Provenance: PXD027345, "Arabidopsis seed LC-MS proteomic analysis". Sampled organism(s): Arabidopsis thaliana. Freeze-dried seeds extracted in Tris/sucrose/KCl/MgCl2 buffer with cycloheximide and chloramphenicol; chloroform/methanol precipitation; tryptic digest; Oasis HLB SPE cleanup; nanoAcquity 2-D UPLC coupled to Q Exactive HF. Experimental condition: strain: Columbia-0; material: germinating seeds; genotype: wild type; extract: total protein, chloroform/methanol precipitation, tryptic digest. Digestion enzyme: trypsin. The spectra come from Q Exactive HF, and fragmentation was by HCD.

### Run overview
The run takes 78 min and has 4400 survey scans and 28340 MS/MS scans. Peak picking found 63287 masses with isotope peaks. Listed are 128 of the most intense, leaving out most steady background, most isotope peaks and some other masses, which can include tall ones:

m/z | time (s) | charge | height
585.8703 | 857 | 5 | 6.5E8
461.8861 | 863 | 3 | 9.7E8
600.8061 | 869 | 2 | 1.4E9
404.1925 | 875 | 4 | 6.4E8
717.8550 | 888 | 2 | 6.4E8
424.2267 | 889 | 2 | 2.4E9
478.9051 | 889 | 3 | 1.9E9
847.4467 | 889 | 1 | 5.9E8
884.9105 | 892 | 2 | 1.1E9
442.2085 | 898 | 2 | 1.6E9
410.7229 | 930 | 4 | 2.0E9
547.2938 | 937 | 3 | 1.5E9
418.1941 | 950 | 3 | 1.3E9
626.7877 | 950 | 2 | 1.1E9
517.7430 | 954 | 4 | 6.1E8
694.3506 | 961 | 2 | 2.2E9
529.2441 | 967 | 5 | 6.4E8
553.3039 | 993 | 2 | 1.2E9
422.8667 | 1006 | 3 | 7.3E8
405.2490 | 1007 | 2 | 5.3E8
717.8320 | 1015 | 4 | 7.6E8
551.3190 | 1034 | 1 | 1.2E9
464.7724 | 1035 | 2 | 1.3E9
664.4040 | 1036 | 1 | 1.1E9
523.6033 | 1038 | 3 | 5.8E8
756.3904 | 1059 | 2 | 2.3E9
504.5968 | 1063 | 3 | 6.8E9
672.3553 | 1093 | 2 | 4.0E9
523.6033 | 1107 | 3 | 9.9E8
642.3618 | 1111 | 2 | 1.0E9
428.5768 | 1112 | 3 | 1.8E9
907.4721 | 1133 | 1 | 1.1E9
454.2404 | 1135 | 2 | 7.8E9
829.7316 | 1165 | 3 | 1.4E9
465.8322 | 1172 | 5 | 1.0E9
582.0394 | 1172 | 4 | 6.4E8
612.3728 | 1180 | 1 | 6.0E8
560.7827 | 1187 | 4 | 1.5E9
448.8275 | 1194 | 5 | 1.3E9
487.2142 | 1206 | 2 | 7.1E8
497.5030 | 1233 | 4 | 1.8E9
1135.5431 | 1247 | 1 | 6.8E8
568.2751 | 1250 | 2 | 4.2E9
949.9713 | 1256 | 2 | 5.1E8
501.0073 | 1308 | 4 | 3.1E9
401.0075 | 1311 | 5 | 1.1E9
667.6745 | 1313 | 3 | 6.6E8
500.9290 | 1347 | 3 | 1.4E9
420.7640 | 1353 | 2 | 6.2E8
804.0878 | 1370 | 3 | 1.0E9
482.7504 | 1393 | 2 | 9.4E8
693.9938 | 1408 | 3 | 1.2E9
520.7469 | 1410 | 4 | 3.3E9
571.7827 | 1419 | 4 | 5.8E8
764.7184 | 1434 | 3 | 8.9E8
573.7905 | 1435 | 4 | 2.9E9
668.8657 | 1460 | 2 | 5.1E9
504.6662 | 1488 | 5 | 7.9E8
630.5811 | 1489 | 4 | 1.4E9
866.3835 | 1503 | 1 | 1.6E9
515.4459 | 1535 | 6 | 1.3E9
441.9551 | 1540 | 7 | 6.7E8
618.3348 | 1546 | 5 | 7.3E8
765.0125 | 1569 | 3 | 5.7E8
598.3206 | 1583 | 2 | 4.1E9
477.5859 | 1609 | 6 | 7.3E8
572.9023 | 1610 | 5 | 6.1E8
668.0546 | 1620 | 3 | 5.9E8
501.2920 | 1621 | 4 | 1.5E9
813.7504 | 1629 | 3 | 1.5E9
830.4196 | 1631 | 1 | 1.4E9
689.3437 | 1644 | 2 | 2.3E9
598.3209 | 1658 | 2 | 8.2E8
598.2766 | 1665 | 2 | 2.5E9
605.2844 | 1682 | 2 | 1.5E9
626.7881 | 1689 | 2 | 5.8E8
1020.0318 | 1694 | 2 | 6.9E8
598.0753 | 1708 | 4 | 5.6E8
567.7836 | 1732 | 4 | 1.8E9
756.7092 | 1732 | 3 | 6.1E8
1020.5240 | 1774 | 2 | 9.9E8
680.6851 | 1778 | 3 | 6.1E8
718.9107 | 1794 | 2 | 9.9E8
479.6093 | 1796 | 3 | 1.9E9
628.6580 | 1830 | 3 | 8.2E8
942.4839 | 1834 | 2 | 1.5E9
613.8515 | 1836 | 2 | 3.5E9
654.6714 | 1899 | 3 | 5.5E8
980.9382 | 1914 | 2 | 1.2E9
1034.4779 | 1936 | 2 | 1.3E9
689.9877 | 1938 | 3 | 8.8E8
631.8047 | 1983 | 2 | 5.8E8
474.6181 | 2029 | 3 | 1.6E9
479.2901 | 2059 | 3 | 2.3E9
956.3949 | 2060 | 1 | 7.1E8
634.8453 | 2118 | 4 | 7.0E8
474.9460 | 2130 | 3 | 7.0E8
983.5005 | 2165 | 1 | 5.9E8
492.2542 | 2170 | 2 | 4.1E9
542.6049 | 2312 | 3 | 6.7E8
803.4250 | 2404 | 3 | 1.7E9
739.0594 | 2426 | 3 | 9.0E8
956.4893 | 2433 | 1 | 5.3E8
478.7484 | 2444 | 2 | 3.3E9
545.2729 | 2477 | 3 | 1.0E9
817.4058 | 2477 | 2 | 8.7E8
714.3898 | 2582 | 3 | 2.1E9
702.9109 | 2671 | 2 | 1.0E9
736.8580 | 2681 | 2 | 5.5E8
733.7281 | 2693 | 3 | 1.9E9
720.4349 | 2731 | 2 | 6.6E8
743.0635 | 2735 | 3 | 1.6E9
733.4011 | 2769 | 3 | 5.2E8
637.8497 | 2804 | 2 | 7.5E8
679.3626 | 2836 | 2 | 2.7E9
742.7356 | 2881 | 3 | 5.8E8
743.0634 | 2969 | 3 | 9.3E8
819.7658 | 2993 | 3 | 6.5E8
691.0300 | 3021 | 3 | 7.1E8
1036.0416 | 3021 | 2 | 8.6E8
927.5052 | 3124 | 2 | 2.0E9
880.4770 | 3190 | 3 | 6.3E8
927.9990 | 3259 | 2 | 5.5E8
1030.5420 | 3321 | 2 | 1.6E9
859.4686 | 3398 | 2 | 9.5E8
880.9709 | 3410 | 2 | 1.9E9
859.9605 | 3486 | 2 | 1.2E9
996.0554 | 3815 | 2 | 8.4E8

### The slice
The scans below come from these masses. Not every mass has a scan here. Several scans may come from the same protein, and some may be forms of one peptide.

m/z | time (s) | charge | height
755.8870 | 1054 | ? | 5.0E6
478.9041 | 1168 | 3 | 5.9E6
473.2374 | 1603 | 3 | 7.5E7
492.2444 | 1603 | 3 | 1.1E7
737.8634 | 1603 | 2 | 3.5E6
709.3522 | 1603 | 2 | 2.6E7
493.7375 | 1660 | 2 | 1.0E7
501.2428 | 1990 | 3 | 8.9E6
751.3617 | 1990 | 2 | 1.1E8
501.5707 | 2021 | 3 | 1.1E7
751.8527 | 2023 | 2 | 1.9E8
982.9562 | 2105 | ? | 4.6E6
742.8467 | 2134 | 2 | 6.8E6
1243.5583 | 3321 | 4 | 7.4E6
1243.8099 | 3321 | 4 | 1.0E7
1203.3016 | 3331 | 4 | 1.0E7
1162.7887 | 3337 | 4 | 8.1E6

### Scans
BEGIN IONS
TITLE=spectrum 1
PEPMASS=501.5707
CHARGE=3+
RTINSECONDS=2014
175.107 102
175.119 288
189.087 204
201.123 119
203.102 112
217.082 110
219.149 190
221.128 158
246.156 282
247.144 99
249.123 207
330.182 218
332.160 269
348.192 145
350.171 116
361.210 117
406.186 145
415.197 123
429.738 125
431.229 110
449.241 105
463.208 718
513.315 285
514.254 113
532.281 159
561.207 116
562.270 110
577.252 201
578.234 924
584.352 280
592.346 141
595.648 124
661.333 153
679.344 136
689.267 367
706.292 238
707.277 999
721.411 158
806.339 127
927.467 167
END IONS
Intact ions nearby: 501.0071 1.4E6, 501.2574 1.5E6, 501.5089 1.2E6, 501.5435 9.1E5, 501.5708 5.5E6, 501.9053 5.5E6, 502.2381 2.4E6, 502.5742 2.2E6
Peak assignments:
175.119 → y1 +R
246.156 → y2 +A
406.186 → y3 +C[Carbamidomethyl]
463.208 → y4 +G
578.234 → y5 +N[Deamidated]
707.277 → y6 +E
806.339 → y7 +V
203.102 → b2 +TT
350.171 → b3 +F
449.241 → b4 +V
561.207 → y5-NH3
689.267 → y6-H2O
332.160 → b3-H2O
431.229 → b4-H2O
532.281 → b5-H2O
679.344 → b6-H2O
175.107 → a2
201.123 → int. VT
219.149 → int. FV-CO
221.128 → int. TF-CO
247.144 → int. FV
249.123 → int. TF
330.182 → int. TFV-H2O
348.192 → int. TFV
Likeliest peptide: TTFVTFVEN[Deamidated]GC[Carbamidomethyl]AR
Certainty: high, 99%
Lower-ranked matches: none

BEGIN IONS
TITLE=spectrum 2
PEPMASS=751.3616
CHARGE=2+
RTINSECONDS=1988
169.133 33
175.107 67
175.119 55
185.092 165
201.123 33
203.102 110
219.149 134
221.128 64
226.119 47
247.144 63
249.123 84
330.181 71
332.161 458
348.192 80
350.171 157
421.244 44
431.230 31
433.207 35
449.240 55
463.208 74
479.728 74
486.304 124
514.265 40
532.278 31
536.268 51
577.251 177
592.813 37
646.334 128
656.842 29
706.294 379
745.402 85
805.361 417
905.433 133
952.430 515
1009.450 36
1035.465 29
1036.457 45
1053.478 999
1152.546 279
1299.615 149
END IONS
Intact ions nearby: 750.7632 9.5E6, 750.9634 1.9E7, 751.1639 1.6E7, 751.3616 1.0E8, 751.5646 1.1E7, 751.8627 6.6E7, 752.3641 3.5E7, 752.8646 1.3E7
Relative to scan 1, this peptide measures about 0.98 Da lighter. Shared peaks include scan 1's b2, b3, b4, y1 and y4. Moved by the same mass: scan 1's y5 to 577.251, y6 to 706.294, y7 to 805.361.
Peak assignments:
175.119 → y1 +R
463.208 → y4 +GC[Carbamidomethyl]A
577.251 → y5 +N
706.294 → y6 +E
805.361 → y7 +V
952.430 → y8 +F
1053.478 → y9 +T
1152.546 → y10 +V
1299.615 → y11 +F
203.102 → b2 +TT
350.171 → b3 +F
449.240 → b4 +V
1035.465 → y9-H2O
1036.457 → y9-NH3
185.092 → b2-H2O
332.161 → b3-H2O
431.230 → b4-H2O
532.278 → b5-H2O
175.107 → a2
421.244 → a4
201.123 → int. VT
219.149 → int. FV-CO
221.128 → int. TF-CO
247.144 → int. FV
249.123 → int. TF
330.181 → int. TFV-H2O
348.192 → int. TFV
Likeliest peptide: TTFVTFVENGC[Carbamidomethyl]AR
Certainty: high, 99%
Lower-ranked matches: none

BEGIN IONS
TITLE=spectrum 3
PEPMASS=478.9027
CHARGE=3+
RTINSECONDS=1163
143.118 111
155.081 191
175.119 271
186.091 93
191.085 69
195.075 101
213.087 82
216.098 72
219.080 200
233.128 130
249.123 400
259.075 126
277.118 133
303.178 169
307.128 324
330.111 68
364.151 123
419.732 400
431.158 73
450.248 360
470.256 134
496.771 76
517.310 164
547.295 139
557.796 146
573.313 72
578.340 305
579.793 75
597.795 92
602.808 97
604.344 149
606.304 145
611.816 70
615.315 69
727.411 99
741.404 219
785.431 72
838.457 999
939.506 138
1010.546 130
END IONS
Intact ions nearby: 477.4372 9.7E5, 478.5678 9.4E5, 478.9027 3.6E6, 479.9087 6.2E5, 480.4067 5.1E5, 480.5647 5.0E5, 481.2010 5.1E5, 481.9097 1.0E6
Peak assignments:
175.119 → y1 +R
303.178 → y2 +Q
450.248 → y3 +F
578.340 → y4 +K
741.404 → y5 +Y
838.457 → y6 +P
419.732 → y6^2
939.506 → y7 +T
470.256 → y7^2
1010.546 → y8 +A
277.118 → b2 +FE
496.771 → y8-H2O^2
249.123 → a2
191.085 → int. M[Oxidation]A-CO
219.080 → int. M[Oxidation]A
Likeliest peptide: FEM[Oxidation]ATPYKFQR at M+1
Certainty: high, 99%
Lower-ranked matches: none

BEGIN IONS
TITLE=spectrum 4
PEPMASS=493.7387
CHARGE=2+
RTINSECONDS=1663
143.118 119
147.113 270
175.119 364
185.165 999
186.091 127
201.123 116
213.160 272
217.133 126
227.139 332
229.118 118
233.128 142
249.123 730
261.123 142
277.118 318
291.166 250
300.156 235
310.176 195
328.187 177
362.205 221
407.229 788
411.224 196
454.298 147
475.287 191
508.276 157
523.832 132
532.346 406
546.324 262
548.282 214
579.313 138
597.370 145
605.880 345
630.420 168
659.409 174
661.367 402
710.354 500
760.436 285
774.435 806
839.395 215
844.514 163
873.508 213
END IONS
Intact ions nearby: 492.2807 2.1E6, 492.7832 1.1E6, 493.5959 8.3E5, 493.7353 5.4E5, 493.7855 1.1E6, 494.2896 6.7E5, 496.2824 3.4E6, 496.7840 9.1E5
Peak assignments:
147.113 → y1 +K
310.176 → y2 +Y
407.229 → y3 +P
508.276 → y4 +T
579.313 → y5 +A
710.354 → y6 +M
839.395 → y7 +E
277.118 → b2 +FE
249.123 → a2
Likeliest peptide: FEMATPYK
Certainty: high, 99%
Lower-ranked matches: none
Apparently also in the isolation window: LVDLALASGK [z=2] - b2 213.160, y3 291.166, b3 328.187, y4 362.205, y5 475.287, y6 546.324, y7 659.409, y8 774.435, y9 873.508

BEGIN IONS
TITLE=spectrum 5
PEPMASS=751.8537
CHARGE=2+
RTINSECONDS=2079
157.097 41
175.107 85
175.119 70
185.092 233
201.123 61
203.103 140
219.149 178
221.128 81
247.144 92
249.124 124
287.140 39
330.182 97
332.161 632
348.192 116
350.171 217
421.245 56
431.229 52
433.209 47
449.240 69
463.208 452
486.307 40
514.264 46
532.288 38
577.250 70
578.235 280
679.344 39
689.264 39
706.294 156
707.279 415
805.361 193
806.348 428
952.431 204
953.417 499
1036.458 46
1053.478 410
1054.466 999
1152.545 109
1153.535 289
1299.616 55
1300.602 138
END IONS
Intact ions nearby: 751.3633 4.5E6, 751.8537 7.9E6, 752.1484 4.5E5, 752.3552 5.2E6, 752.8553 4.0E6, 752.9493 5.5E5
The same neutral mass as scan 1, at another charge. Recurring here: that scan's b2, b3, b4, y1, y4, y5, y6 and y7.
Peak assignments:
175.119 → y1 +R
463.208 → y4 +GC[Carbamidomethyl]A
578.235 → y5 +N[Deamidated]
707.279 → y6 +E
806.348 → y7 +V
953.417 → y8 +F
1054.466 → y9 +T
1153.535 → y10 +V
1300.602 → y11 +F
203.103 → b2 +TT
350.171 → b3 +F
449.240 → b4 +V
689.264 → y6-H2O
1036.458 → y9-H2O
185.092 → b2-H2O
332.161 → b3-H2O
431.229 → b4-H2O
679.344 → b6-H2O
175.107 → a2
421.245 → a4
201.123 → int. VT
219.149 → int. FV-CO
221.128 → int. TF-CO
247.144 → int. FV
249.124 → int. TF
330.182 → int. TFV-H2O
348.192 → int. TFV
Likeliest peptide: TTFVTFVEN[Deamidated]GC[Carbamidomethyl]AR
Certainty: high, 99%
Lower-ranked matches: none

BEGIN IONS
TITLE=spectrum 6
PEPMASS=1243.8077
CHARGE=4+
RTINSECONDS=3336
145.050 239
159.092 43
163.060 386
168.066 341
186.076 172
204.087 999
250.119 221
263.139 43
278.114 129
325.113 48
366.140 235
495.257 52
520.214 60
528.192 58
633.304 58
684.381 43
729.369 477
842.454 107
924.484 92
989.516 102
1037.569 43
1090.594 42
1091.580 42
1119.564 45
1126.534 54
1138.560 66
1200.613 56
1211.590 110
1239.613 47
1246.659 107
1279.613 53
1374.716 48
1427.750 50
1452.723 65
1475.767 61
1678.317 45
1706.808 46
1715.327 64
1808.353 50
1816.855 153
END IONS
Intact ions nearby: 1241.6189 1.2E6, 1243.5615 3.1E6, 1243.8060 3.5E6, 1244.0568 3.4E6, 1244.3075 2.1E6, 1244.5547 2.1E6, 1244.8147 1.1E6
Peak assignments: no ion series assigned
Likeliest peptide: no reliable match

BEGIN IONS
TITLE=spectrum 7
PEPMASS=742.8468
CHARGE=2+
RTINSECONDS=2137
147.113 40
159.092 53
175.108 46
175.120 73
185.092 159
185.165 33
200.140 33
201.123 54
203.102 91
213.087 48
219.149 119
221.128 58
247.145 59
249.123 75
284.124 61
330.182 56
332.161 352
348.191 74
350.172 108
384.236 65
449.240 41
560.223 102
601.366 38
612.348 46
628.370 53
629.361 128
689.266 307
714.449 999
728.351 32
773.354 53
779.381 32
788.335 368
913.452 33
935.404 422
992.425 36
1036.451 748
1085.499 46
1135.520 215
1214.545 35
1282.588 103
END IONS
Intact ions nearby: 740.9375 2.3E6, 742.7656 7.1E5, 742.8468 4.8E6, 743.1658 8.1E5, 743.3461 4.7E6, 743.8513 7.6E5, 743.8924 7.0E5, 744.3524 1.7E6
Against scan 2, the neutral mass is about 17.03 Da lighter. Recurring here: scan 2's b2, b3, b4 and y1. Shifted by that mass: that scan's y5 to 560.223, y6 to 689.266, y7 to 788.335, y8 to 935.404, y9 to 1036.451.
Peak assignments:
175.120 → y1 +R
560.223 → y5
689.266 → y6 +E
788.335 → y7 +V
935.404 → y8 +F
1036.451 → y9 +T
1135.520 → y10 +V
1282.588 → y11 +F
203.102 → b2 +TT
350.172 → b3 +F
449.240 → b4 +V
185.092 → b2-H2O
332.161 → b3-H2O
175.108 → a2
201.123 → int. VT
219.149 → int. FV-CO
221.128 → int. TF-CO
247.145 → int. FV
249.123 → int. TF
330.182 → int. TFV-H2O
348.191 → int. TFV
Likeliest peptide: TTFVTFVEN[Ammonia-loss]GC[Carbamidomethyl]AR
Certainty: medium, 70%
Lower-ranked matches: none

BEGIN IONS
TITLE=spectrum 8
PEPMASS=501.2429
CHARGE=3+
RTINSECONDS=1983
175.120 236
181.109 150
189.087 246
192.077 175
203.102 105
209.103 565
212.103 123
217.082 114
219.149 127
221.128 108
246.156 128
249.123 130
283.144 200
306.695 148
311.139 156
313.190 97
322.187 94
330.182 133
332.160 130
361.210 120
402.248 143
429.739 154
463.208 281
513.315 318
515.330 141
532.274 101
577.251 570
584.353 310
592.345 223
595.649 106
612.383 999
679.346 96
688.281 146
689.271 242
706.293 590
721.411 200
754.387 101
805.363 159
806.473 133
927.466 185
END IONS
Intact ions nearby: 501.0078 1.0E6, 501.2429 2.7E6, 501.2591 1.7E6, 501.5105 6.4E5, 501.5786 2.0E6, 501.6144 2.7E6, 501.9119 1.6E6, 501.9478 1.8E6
The same neutral mass as scan 2, in a different charge state and at about the same time. The peaks in common include scan 2's b2, y1, y4, y5, y6 and y7.
Peak assignments:
175.120 → y1 +R
246.156 → y2 +A
463.208 → y4 +GC[Carbamidomethyl]
577.251 → y5 +N
706.293 → y6 +E
805.363 → y7 +V
203.102 → b2 +TT
688.281 → y6-H2O
689.271 → y6-NH3
332.160 → b3-H2O
532.274 → b5-H2O
679.346 → b6-H2O
Likeliest peptide: TTFVTFVENGC[Carbamidomethyl]AR
Certainty: high, 99%
Lower-ranked matches: none
Apparently also in the isolation window: AHLFDLGHPLLNR [z=3] - b2 209.103, b3 322.187, y3 402.248, y4 515.330, y5 612.383, b7 754.387

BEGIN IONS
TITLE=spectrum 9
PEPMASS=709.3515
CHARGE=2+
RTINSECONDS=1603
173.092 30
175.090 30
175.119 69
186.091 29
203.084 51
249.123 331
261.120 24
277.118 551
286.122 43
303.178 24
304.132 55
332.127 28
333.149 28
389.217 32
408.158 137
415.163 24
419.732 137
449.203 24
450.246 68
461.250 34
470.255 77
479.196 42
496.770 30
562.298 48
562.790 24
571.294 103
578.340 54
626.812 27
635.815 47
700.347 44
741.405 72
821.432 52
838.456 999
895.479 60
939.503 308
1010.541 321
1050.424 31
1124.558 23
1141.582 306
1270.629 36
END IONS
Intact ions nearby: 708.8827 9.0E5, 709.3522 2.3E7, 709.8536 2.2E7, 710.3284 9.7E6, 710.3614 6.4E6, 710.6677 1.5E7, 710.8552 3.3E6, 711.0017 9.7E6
Against scan 4, this peptide measures about 431.23 Da heavier. Recurring here: that scan's b2. Shifted by that mass: that scan's y1 to 578.340 (y4 here), y2 to 741.405 (y5 here), y3 to 838.456 (y6 here), y4 to 939.503 (y7 here), y5 to 1010.541 (y8 here).
Peak assignments:
175.119 → y1 +R
303.178 → y2 +Q
450.246 → y3 +F
578.340 → y4 +K
741.405 → y5 +Y
838.456 → y6 +P
419.732 → y6^2
939.503 → y7 +T
470.255 → y7^2
1010.541 → y8 +A
1141.582 → y9 +M
571.294 → y9^2
1270.629 → y10 +E
635.815 → y10^2
277.118 → b2 +FE
408.158 → b3 +M
479.196 → b4 +A
821.432 → y6-NH3
461.250 → y7-H2O^2
496.770 → y8-H2O^2
1124.558 → y9-NH3
626.812 → y10-H2O^2
249.123 → a2
700.347 → prec-H2O^2
173.092 → int. AT
175.090 → int. MA-CO
203.084 → int. MA
286.122 → int. MAT-H2O
304.132 → int. MAT
332.127 → int. EMA
389.217 → int. PYK
Likeliest peptide: FEMATPYKFQR
Certainty: high, 99%
Lower-ranked matches: none

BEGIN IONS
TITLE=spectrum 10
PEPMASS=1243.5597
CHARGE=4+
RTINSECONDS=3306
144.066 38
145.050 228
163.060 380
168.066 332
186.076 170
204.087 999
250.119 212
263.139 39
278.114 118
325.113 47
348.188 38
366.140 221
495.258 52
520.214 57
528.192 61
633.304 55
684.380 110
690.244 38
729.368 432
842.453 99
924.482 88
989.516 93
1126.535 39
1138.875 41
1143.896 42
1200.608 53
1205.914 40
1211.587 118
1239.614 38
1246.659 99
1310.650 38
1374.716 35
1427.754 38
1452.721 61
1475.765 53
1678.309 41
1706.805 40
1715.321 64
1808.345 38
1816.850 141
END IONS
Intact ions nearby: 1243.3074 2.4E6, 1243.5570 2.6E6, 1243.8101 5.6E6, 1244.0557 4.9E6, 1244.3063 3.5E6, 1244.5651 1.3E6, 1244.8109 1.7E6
Peak assignments:
348.188 → y3 +NSK
495.258 → y4 +F
729.368 → y6 +PH
842.453 → y7 +L
989.516 → y8 +F
1246.659 → y11 +GSL
1374.716 → y12 +Q
1475.765 → y13 +T
278.114 → b2 +NY
520.214 → b4 +NQ
633.304 → b5 +L
1126.535 → b9
1239.614 → b10 +I
1310.650 → b11 +A
1452.721 → b13 +AA
250.119 → a2
144.066 → HexNAc fragment
168.066 → HexNAc-2H2O
186.076 → HexNAc-H2O
204.087 → HexNAc
366.140 → HexHexNAc
528.192 → Hex2HexNAc
1143.896 → Y0^3
1211.587 → Y1^3
Likeliest peptide: NYNQLQDLHIAAAWAN[Glycan:HexNAc2Hex7]MTQGSLFLPHFNSK at M+1
Certainty: fairly high, 90%
Lower-ranked matches: none

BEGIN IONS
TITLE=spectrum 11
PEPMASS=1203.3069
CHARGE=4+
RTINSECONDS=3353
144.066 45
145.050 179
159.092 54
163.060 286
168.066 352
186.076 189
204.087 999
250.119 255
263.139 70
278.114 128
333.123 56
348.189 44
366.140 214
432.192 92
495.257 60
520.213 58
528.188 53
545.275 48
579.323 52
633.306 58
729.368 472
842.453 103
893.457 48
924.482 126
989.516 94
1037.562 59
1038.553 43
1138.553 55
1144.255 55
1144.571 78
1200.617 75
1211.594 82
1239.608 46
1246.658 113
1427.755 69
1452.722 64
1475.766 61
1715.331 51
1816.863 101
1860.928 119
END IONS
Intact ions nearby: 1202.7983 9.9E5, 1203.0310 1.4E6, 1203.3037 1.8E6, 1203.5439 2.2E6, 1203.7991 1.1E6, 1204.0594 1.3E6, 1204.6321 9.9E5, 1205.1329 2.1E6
Peak assignments:
348.189 → y3 +NSK
495.257 → y4 +F
729.368 → y6 +PH
842.453 → y7 +L
989.516 → y8 +F
1246.658 → y11 +GSL
1475.766 → y13 +TQ
278.114 → b2 +NY
520.213 → b4 +NQ
633.306 → b5 +L
1239.608 → b10
1452.722 → b13 +AAA
250.119 → a2
144.066 → HexNAc fragment
168.066 → HexNAc-2H2O
186.076 → HexNAc-H2O
204.087 → HexNAc
366.140 → HexHexNAc
528.188 → Hex2HexNAc
1211.594 → Y1^3
1715.331 → Y0^2
159.092 → imm(W)
Likeliest peptide: NYNQLQDLHIAAAWANMTQGSLFLPHFNSK, glycosylated (about 1379 Da of glycan, composition uncertain), taking the precursor as the M+2 isotope peak
Certainty: fairly high, 90%
Lower-ranked matches: none

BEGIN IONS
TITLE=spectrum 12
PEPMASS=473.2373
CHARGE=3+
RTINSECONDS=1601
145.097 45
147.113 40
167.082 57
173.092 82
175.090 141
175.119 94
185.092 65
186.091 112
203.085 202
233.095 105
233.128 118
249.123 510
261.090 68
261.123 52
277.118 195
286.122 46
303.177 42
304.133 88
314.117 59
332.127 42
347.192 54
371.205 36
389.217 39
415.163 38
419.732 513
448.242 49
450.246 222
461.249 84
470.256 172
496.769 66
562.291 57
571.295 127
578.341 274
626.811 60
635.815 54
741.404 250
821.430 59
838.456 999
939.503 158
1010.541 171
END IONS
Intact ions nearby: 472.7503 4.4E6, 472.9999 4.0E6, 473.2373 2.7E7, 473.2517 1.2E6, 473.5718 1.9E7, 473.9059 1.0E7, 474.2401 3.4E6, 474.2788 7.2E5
Same neutral mass as scan 9, in a different charge state and at about the same time. Recurring here: that scan's y5, y6, y6^2, y7, y7^2, y8, y9^2 and y10^2.
Peak assignments:
175.119 → y1 +R
303.177 → y2 +Q
450.246 → y3 +F
578.341 → y4 +K
741.404 → y5 +Y
371.205 → y5^2
838.456 → y6 +P
419.732 → y6^2
939.503 → y7 +T
470.256 → y7^2
1010.541 → y8 +A
571.295 → y9^2 +M
635.815 → y10^2 +E
277.118 → b2 +FE
821.430 → y6-NH3
461.249 → y7-H2O^2
496.769 → y8-H2O^2
562.291 → y9-H2O^2
626.811 → y10-H2O^2
249.123 → a2
145.097 → int. AT-CO
173.092 → int. AT
175.090 → int. MA-CO
203.085 → int. MA
233.095 → int. EM-CO
233.128 → int. PY-CO
261.090 → int. EM
261.123 → int. PY
286.122 → int. MAT-H2O
304.133 → int. MAT
314.117 → int. EMA-H2O
332.127 → int. EMA
389.217 → int. PYK
Likeliest peptide: FEMATPYKFQR
Certainty: high, 99%
Lower-ranked matches: none

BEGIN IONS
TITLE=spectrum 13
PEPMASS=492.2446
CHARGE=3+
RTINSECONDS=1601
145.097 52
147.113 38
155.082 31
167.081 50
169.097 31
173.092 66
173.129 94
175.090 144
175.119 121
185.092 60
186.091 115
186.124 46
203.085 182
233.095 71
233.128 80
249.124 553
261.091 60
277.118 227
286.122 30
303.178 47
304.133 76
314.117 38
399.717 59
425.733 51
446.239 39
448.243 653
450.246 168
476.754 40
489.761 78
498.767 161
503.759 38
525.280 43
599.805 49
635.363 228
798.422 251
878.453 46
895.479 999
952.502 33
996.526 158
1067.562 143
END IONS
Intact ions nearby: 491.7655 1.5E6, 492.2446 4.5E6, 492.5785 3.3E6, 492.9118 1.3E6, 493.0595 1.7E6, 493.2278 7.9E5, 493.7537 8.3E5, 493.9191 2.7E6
Against scan 12, this peptide measures about 57.02 Da heavier. Recurring here: that scan's b2, y1, y2 and y3. Moved by the same mass, divided by the ion's charge: that scan's y4 to 635.363, y5 to 798.422, y5^2 to 399.717, y6 to 895.479, y6^2 to 448.243.
Peak assignments:
175.119 → y1 +R
303.178 → y2 +Q
450.246 → y3 +F
635.363 → y4 +K[Carbamidomethyl]
798.422 → y5 +Y
399.717 → y5^2
895.479 → y6 +P
448.243 → y6^2
996.526 → y7 +T
498.767 → y7^2
1067.562 → y8 +A
599.805 → y9^2 +M
277.118 → b2 +FE
878.453 → y6-NH3
489.761 → y7-H2O^2
525.280 → y8-H2O^2
249.124 → a2
145.097 → int. AT-CO
155.082 → int. AT-H2O
173.092 → int. AT
175.090 → int. MA-CO
203.085 → int. MA
233.095 → int. EM-CO
261.091 → int. EM
286.122 → int. MAT-H2O
304.133 → int. MAT
446.239 → int. PYK[Carbamidomethyl]
Likeliest peptide: FEMATPYK[Carbamidomethyl]FQR
Certainty: fairly high, 90%
Lower-ranked matches: none

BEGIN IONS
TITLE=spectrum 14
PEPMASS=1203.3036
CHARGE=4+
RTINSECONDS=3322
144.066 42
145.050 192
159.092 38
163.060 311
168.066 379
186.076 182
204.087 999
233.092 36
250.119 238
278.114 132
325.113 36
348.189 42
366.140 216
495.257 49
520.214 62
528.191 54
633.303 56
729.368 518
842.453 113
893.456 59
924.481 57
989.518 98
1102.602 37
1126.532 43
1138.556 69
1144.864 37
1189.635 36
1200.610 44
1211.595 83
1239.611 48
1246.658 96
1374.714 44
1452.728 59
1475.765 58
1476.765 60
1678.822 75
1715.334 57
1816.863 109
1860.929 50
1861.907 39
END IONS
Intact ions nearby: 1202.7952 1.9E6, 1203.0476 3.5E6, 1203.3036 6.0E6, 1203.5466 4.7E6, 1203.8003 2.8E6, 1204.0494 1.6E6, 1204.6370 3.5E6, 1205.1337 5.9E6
Peak assignments:
348.189 → y3 +NSK
495.257 → y4 +F
729.368 → y6 +PH
842.453 → y7 +L
989.518 → y8 +F
1102.602 → y9 +L
1189.635 → y10 +S
1246.658 → y11 +G
1374.714 → y12 +Q
1475.765 → y13 +T
278.114 → b2 +NY
520.214 → b4 +NQ
633.303 → b5 +L
1126.532 → b9
1239.611 → b10 +I
1452.728 → b13 +AAA
250.119 → a2
144.066 → HexNAc fragment
168.066 → HexNAc-2H2O
186.076 → HexNAc-H2O
204.087 → HexNAc
366.140 → HexHexNAc
528.191 → Hex2HexNAc
1211.595 → Y1^3
1715.334 → Y0^2
1816.863 → Y1^2
159.092 → imm(W)
1476.765 → y13 13C
Likeliest peptide: NYNQLQDLHIAAAWAN[Glycan:HexNAc2Hex6]MTQGSLFLPHFNSK at M+2
Certainty: fairly high, 90%
Lower-ranked matches: none

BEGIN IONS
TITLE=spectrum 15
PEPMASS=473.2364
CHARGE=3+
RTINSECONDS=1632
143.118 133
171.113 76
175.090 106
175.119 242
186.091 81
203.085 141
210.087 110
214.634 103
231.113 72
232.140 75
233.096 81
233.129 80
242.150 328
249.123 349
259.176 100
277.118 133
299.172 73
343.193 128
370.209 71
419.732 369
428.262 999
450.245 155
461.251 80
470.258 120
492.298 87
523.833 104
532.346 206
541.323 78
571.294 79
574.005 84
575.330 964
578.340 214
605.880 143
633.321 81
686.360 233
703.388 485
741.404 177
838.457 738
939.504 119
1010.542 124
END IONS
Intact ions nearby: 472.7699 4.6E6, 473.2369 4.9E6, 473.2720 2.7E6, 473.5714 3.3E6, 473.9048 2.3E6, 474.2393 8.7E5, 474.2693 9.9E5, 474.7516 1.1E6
Same neutral mass as scan 9, at another charge and at about the same time. Shared peaks include scan 9's y4, y5, y6, y6^2, y7, y7^2, y8 and y9^2.
Peak assignments:
175.119 → y1 +R
450.245 → y3 +FQ
578.340 → y4 +K
741.404 → y5 +Y
838.457 → y6 +P
419.732 → y6^2
939.504 → y7 +T
470.258 → y7^2
1010.542 → y8 +A
571.294 → y9^2 +M
277.118 → b2 +FE
461.251 → y7-H2O^2
249.123 → a2
Likeliest peptide: FEMATPYKFQR
Certainty: high, 99%
Lower-ranked matches: none

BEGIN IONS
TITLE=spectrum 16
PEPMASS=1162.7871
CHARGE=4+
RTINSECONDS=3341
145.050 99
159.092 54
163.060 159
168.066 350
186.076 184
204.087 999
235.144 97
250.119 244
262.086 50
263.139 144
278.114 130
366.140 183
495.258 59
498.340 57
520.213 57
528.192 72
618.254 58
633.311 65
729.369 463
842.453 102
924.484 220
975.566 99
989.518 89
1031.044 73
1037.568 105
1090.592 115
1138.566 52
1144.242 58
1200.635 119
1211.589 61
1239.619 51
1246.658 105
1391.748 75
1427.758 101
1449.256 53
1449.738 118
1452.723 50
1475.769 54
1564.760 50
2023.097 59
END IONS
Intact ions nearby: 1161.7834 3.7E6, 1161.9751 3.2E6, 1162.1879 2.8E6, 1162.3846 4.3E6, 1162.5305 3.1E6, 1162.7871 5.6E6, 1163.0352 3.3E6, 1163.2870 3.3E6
Peak assignments: no ion series assigned
Likeliest peptide: unidentified

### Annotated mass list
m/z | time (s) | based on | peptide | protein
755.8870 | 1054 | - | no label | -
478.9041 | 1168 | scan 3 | FEM[Oxidation]ATPYKFQR at M+1 | PAP85
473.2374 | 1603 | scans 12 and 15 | FEMATPYKFQR | PAP85
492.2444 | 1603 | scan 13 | FEMATPYK[Carbamidomethyl]FQR | PAP85
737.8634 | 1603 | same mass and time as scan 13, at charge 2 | FEMATPYK[Carbamidomethyl]FQR | PAP85
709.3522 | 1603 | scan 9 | FEMATPYKFQR | PAP85
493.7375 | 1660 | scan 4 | FEMATPYK | PAP85
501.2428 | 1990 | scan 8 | TTFVTFVENGC[Carbamidomethyl]AR | PAP85
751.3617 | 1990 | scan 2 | TTFVTFVENGC[Carbamidomethyl]AR | PAP85
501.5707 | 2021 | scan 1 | TTFVTFVEN[Deamidated]GC[Carbamidomethyl]AR | PAP85
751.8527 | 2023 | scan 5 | TTFVTFVEN[Deamidated]GC[Carbamidomethyl]AR | PAP85
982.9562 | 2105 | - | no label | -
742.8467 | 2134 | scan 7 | TTFVTFVEN[Ammonia-loss]GC[Carbamidomethyl]AR (uncertain) | PAP85, if the peptide is right
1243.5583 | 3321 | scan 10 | NYNQLQDLHIAAAWAN[Glycan:HexNAc2Hex7]MTQGSLFLPHFNSK at M+1 | PAP85
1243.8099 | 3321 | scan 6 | no label | -
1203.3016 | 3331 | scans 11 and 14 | NYNQLQDLHIAAAWANMTQGSLFLPHFNSK carrying about 1379 Da of N-glycan of unsettled composition, taking the precursor as the M+2 isotope peak | PAP85
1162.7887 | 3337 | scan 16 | no label | -

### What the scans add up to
- Scans 1, 2, 3, 4, 5, 8, 9, 10, 11, 12, 13, 14 and 15: 4 peptides of Vicilin-like seed storage protein At3g22640 (PAP85, Q9LUJ7). These scans cover residues 301-354 of its 486 residues. Scan 7 may belong here too.